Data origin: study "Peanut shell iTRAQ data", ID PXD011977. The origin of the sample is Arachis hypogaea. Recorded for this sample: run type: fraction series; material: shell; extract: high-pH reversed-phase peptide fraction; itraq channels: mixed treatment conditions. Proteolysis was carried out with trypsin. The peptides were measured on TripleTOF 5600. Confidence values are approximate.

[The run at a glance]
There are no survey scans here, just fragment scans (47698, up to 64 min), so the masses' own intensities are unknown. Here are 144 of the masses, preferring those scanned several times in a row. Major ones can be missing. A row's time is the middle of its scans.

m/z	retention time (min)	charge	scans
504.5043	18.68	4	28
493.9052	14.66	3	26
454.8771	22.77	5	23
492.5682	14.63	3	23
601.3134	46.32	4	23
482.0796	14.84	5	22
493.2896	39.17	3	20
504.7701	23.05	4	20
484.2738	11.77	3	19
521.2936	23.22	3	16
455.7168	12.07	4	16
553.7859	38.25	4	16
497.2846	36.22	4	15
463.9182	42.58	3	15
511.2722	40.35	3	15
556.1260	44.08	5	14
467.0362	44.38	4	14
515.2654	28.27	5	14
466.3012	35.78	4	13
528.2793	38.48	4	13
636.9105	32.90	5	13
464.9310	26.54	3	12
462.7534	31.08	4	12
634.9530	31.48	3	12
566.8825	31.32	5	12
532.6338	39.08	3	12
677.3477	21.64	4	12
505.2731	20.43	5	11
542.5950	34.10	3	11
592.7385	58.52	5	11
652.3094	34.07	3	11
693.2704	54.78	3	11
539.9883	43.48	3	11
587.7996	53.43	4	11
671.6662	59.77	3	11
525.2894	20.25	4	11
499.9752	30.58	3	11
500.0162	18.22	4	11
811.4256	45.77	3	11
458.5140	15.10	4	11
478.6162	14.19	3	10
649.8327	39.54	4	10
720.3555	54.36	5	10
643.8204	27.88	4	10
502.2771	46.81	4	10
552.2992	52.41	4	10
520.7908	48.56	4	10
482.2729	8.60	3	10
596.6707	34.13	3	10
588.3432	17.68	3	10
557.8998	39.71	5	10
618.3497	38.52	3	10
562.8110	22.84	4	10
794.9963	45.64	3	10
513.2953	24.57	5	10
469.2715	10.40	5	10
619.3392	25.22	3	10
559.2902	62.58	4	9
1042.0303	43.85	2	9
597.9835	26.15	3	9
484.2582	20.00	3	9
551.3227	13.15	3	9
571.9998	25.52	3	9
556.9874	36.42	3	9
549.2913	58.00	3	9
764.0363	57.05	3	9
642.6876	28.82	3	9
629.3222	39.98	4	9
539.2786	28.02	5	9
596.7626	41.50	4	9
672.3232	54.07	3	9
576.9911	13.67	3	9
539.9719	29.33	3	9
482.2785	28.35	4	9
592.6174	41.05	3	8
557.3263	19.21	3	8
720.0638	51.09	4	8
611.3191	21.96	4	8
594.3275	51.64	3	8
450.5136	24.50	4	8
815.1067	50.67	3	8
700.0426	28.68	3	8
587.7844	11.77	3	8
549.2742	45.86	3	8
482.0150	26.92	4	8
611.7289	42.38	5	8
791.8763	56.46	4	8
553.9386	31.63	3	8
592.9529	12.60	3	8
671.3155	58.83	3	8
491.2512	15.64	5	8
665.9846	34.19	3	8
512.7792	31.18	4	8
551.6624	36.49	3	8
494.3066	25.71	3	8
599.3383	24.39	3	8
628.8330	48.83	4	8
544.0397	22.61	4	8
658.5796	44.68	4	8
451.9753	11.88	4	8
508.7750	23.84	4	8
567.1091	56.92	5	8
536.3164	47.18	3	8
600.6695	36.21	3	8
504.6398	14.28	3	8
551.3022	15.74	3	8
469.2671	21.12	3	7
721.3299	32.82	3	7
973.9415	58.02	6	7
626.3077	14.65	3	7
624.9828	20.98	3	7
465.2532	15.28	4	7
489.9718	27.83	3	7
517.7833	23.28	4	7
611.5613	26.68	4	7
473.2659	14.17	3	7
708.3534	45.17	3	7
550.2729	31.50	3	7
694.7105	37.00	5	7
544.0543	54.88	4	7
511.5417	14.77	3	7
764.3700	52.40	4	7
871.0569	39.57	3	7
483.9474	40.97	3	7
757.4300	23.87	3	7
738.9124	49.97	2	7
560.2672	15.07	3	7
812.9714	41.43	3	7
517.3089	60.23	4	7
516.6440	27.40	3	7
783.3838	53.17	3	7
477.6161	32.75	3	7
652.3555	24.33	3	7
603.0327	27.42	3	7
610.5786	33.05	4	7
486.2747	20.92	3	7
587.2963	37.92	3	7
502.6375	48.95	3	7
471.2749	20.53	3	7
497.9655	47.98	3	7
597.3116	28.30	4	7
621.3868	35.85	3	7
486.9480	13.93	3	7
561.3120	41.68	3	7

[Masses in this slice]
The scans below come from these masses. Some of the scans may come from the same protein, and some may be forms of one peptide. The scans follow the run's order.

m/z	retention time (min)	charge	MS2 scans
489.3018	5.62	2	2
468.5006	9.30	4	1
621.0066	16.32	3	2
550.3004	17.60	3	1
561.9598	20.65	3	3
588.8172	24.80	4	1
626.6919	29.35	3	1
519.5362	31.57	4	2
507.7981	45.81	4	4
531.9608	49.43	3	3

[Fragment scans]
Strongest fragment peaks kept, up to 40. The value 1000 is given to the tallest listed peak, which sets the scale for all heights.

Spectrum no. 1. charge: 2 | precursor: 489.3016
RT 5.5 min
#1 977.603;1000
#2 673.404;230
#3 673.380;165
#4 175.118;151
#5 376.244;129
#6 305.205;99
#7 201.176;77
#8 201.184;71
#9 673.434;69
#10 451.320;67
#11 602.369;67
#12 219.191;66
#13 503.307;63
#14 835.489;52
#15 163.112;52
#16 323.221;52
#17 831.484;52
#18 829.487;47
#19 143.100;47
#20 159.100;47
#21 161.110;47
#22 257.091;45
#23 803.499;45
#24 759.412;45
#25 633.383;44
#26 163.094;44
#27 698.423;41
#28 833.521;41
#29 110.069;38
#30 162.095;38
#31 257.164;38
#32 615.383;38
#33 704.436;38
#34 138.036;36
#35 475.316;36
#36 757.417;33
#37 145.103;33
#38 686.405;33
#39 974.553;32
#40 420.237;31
Rank 1: [+304.2054]-AVASAVR
ID confidence: secure, 99%
Alternative assignments: n/a
Fragment matches: 175.118 -> y1; 257.164 -> y2-NH3; 376.244 -> b1; 475.316 -> b2; 503.307 -> y5; 602.369 -> y6; 615.383 -> b4-H2O; 633.383 -> b4; 686.405 -> b5-H2O; 704.436 -> b5; 803.499 -> b6; 977.603 -> precursor

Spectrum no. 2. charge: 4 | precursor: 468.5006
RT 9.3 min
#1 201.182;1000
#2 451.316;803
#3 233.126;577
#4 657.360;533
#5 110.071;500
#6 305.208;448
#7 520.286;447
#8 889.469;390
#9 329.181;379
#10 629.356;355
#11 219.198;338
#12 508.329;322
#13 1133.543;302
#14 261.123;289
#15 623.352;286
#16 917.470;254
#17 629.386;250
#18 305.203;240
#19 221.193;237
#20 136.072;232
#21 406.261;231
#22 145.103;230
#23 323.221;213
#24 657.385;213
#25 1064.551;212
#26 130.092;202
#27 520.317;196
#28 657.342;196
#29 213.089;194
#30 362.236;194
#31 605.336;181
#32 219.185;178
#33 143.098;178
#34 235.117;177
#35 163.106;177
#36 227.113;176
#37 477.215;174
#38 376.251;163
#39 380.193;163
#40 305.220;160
Rank 1: [+304.2054]-TNHPYFSPDGK[+304.2054]
ID confidence: secure, 99%
Alternative assignments: n/a
Fragment matches: 110.071 -> H immonium; 305.208 -> cleaved tag; 329.181 -> b3 2+; 406.261 -> b1; 451.316 -> y1; 508.329 -> y2; 520.317 -> b2; 605.336 -> y3-H2O; 623.352 -> y3; 629.356 -> a3; 657.360 -> b3; 889.469 -> a5; 917.470 -> b5; 1064.551 -> b6; 1133.543 -> b7-H2O

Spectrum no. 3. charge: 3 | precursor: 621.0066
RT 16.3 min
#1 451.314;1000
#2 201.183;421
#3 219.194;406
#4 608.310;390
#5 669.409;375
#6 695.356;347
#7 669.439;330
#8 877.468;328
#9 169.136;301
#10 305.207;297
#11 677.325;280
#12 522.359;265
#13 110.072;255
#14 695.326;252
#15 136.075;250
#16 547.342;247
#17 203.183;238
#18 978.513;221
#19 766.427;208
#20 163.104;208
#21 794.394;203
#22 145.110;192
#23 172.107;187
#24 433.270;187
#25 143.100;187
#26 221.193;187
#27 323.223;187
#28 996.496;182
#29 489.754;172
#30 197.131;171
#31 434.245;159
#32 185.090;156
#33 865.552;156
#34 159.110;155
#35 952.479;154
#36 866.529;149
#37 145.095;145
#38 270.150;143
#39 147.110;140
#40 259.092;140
Rank 1: [+304.2054]-SSESVTTPVFAK[+304.2054]
ID confidence: secure, 99%
Alternative assignments: n/a
Fragment matches: 305.207 -> cleaved tag; 433.270 -> y5 2+; 451.314 -> y1; 522.359 -> y2; 608.310 -> b3; 669.409 -> y3; 677.325 -> b4-H2O; 695.356 -> b4; 794.394 -> b5; 865.552 -> y5; 877.468 -> b6-H2O; 978.513 -> b7-H2O; 996.496 -> b7

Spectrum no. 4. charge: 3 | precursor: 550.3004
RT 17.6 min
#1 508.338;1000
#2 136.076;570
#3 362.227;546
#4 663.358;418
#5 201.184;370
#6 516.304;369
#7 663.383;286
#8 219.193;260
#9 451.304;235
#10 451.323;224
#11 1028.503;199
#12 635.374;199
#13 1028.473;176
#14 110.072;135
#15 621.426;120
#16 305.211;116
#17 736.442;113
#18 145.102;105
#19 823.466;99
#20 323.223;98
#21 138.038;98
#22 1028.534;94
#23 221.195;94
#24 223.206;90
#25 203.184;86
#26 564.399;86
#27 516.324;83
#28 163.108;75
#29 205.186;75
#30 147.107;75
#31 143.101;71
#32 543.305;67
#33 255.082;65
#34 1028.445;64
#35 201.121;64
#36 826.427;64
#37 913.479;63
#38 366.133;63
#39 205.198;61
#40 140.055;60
Rank 1: [+304.2054]-GPGFYSDIGK[+304.2054]
ID confidence: secure, 99%
Alternative assignments: n/a
Fragment matches: 136.076 -> Y immonium; 305.211 -> cleaved tag; 362.227 -> b1; 366.133 -> int(YSD); 451.323 -> y1; 508.338 -> y2; 516.304 -> b3; 621.426 -> y3; 635.374 -> a4; 663.383 -> b4; 736.442 -> y4; 823.466 -> y5; 826.427 -> b5; 913.479 -> b6; 1028.503 -> b7

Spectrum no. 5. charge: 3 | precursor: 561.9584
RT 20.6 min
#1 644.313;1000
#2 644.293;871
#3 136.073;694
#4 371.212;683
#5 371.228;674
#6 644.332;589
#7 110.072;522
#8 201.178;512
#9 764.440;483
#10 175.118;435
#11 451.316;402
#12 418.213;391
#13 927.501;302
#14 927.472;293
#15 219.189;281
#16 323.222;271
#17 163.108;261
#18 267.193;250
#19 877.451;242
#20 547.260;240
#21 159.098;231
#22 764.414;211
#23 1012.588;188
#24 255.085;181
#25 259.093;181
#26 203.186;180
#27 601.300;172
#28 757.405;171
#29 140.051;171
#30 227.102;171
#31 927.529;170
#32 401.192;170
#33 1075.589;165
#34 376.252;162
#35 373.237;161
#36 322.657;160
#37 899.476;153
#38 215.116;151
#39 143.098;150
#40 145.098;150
Rank 1: [+42.0106]-VMQVGSMESELK[+304.2054]
ID confidence: favoured, 65%
Alternative assignments: n/a
Fragment matches: 401.192 -> b3; 451.316 -> y1; 644.313 -> b6

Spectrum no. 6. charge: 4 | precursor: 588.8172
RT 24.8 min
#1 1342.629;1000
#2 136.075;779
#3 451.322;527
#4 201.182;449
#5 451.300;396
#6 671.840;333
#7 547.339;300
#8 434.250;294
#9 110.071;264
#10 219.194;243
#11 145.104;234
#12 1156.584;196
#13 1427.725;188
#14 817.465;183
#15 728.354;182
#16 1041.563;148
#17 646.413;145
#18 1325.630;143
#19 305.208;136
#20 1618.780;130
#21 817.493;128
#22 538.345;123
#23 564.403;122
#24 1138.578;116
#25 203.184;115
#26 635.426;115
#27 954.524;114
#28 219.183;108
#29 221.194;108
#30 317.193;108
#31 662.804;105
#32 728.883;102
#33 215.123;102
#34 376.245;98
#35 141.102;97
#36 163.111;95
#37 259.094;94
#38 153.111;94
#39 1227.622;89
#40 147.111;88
Rank 1: [+304.2054]-EIVGNHSDADIYVALK[+304.2054]
ID confidence: secure, 99%
Alternative assignments: n/a
Fragment matches: 110.071 -> H immonium; 136.075 -> Y immonium; 305.208 -> cleaved tag; 434.250 -> b1; 451.322 -> y1; 547.339 -> b2; 564.403 -> y2; 635.426 -> y3; 646.413 -> b3; 662.804 -> b10-H2O 2+; 671.840 -> b10 2+; 728.354 -> b11 2+; 817.465 -> b5; 954.524 -> b6; 1041.563 -> b7; 1138.578 -> b8-H2O; 1156.584 -> b8; 1227.622 -> b9; 1325.630 -> b10-NH3; 1342.629 -> b10; 1618.780 -> b12

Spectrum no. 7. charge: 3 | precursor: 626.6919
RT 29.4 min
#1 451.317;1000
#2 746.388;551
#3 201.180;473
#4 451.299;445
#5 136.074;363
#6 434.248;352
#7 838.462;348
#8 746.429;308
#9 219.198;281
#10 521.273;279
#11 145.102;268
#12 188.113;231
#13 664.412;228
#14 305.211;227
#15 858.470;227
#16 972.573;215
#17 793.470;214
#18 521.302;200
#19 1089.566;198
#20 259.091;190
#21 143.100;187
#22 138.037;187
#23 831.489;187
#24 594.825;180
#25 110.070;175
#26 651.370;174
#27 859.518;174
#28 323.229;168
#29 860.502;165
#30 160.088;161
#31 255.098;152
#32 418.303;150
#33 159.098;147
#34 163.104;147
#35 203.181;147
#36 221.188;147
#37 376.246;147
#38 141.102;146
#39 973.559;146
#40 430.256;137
Rank 1: [+304.2054]-ESPQLLLENVK[+304.2054]
ID confidence: secure, 99%
Alternative assignments: n/a
Fragment matches: 305.211 -> cleaved tag; 434.248 -> b1; 451.317 -> y1; 521.273 -> b2; 664.412 -> y3; 746.388 -> b4; 793.470 -> y4; 972.573 -> b6

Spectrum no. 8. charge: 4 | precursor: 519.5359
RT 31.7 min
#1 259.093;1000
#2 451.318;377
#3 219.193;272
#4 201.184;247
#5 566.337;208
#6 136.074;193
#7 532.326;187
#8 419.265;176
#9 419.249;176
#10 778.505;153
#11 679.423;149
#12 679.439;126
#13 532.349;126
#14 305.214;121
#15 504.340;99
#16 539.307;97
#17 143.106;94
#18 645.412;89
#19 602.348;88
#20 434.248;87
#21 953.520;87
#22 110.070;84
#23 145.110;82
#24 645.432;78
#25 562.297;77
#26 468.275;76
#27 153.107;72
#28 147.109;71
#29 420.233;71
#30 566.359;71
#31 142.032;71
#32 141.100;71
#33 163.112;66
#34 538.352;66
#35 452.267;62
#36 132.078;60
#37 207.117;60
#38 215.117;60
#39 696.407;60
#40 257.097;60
Rank 1: [+304.2054]-FSITAEVDTGAIDK[+304.2054]
ID confidence: probable, 90%
Alternative assignments: n/a
Fragment matches: 305.214 -> cleaved tag; 451.318 -> y1; 452.267 -> b1; 539.307 -> b2; 566.337 -> y2; 679.423 -> y3; 953.520 -> b6

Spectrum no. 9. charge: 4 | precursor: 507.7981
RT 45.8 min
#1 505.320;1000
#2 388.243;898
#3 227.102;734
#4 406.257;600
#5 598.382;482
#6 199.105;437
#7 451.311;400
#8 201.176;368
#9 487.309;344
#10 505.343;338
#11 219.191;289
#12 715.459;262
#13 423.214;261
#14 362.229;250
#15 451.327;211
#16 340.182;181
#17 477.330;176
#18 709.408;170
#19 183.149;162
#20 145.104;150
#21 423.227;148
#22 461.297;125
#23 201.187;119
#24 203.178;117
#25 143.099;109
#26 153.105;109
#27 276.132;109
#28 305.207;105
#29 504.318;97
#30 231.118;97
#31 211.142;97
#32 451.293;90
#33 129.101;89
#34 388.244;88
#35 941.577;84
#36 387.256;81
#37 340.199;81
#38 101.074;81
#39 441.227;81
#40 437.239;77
Rank 1: [+304.2054]-TVPLPELTFQFK[+304.2054]
ID confidence: secure, 99%
Alternative assignments: n/a
Fragment matches: 305.207 -> cleaved tag; 340.182 -> int(LPE); 406.257 -> b1; 437.239 -> int(PLPE); 441.227 -> int(PELT); 451.311 -> y1; 477.330 -> a2; 487.309 -> b2-H2O; 505.320 -> b2; 598.382 -> y2; 709.408 -> y3-NH3; 715.459 -> b4; 941.577 -> b6

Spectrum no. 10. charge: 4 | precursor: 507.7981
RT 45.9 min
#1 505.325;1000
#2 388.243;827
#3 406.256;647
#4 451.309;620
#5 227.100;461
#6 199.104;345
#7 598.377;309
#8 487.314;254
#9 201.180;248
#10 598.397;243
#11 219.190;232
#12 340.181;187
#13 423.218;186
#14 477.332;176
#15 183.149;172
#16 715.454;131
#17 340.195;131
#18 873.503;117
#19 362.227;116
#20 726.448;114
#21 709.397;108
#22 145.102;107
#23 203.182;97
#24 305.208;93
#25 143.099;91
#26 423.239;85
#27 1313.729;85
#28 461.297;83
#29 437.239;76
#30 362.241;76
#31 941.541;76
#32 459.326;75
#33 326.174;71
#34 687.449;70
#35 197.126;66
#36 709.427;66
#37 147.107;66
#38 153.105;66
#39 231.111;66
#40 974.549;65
The same precursor as scan 9 and at about the same time. Recurring here: that scan's b1, b2, b4, y1 and y2.
Rank 1: [+304.2054]-TVPLPELTFQFK[+304.2054]
ID confidence: secure, 99%
Alternative assignments: n/a
Fragment matches: 197.126 -> int(VP); 199.104 -> int(PE-CO); 227.100 -> int(PE); 305.208 -> cleaved tag; 340.181 -> int(LPE); 406.256 -> b1; 437.239 -> int(PLPE); 451.309 -> y1; 477.332 -> a2; 487.314 -> b2-H2O; 505.325 -> b2; 598.377 -> y2; 709.427 -> y3-NH3; 715.454 -> b4; 726.448 -> y3; 873.503 -> y4; 941.541 -> b6; 974.549 -> y5; 1313.729 -> y8

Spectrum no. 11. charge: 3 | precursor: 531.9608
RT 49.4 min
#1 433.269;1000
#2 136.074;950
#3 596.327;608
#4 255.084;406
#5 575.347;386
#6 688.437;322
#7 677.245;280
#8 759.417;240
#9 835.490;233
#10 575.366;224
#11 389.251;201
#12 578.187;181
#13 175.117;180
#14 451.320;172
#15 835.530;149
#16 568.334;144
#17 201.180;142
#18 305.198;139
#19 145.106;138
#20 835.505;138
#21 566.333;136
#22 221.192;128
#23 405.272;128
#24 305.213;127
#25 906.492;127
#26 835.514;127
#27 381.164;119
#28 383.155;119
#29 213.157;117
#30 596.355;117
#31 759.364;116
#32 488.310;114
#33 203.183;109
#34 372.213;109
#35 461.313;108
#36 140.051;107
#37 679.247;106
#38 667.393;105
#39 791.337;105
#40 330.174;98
Rank 1: [+304.2054]-QYYFLSVLTR
ID confidence: secure, 99%
Alternative assignments: n/a
Fragment matches: 136.074 -> Y immonium; 175.117 -> y1; 213.157 -> int(VL); 305.213 -> cleaved tag; 372.213 -> y3-NH3; 389.251 -> y3; 405.272 -> a1; 433.269 -> b1; 488.310 -> y4; 568.334 -> a2; 575.347 -> y5; 596.327 -> b2; 688.437 -> y6; 759.417 -> b3; 835.505 -> y7; 906.492 -> b4

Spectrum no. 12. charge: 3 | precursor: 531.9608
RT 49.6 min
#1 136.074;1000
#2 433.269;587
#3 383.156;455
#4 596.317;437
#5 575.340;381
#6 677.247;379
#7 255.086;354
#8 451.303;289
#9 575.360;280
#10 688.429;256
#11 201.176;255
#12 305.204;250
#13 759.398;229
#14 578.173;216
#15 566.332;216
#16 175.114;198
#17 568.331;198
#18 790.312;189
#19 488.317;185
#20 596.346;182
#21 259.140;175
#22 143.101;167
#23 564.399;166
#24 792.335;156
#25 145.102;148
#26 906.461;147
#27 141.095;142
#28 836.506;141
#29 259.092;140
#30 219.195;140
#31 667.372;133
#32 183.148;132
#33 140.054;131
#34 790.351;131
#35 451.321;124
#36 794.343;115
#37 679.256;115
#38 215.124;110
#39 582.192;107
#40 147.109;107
The same precursor as scan 11 and at about the same time. Shared peaks include scan 11's b1, y1, y4, y5 and y6.
Rank 1: [+304.2054]-QYYFLSVLTR
ID confidence: secure, 99%
Alternative assignments: n/a
Fragment matches: 136.074 -> Y immonium; 175.114 -> y1; 259.140 -> y2-NH3; 433.269 -> b1; 488.317 -> y4; 568.331 -> a2; 575.360 -> y5; 596.346 -> b2; 688.429 -> y6; 759.398 -> b3; 906.461 -> b4

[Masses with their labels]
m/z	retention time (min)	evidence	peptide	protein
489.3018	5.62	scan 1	[+304.2054]-AVASAVR	T-complex protein 1 subunit delta (A0A444ZUB2)
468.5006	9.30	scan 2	[+304.2054]-TNHPYFSPDGK[+304.2054]	Dipeptidylpeptidase IV N-terminal domain-containing protein (A0A445BT13)
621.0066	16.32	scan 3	[+304.2054]-SSESVTTPVFAK[+304.2054]	Peptidase A1 domain-containing protein (A0A444YPT7)
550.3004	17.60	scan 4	[+304.2054]-GPGFYSDIGK[+304.2054]	Mitochondrial outer membrane protein porin (A0A445D9G4)
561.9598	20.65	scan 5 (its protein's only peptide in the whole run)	[+42.0106]-VMQVGSMESELK[+304.2054] (uncertain)	Phospholipid/glycerol acyltransferase domain-containing protein (A0A445BQW1), if the peptide is right (rests on one peptide)
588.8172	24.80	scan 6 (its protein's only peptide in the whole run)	[+304.2054]-EIVGNHSDADIYVALK[+304.2054]	GBF-interacting protein 1 N-terminal domain-containing protein (A0A444XHN7) (rests on one peptide)
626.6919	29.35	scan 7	[+304.2054]-ESPQLLLENVK[+304.2054]	Dipeptidylpeptidase IV N-terminal domain-containing protein (A0A445BT13)
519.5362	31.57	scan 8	[+304.2054]-FSITAEVDTGAIDK[+304.2054]	Mitochondrial outer membrane protein porin (A0A445D9G4)
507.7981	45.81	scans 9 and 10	[+304.2054]-TVPLPELTFQFK[+304.2054]	Peptidase A1 domain-containing protein (A0A444YPT7)
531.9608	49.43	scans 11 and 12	[+304.2054]-QYYFLSVLTR	23 kDa subunit of oxygen evolving system of photosystem II (A0A445CDV1)

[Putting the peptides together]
- Scans 2 and 7: 2 peptides of Dipeptidylpeptidase IV N-terminal domain-containing protein (Ahy_A08g038268, A0A445BT13). These scans cover residues 385-395 and 595-605 of its 703 residues.
- Scans 3, 9 and 10: 2 peptides of Peptidase A1 domain-containing protein (Ahy_B06g083475, A0A444YPT7). These scans cover residues 73-84 and 386-397 of its 472 residues.
- Scans 4 and 8: 2 peptides of Mitochondrial outer membrane protein porin (Ahy_A05g025777, A0A445D9G4). These scans cover residues 4-13 and 251-264 of its 276 residues.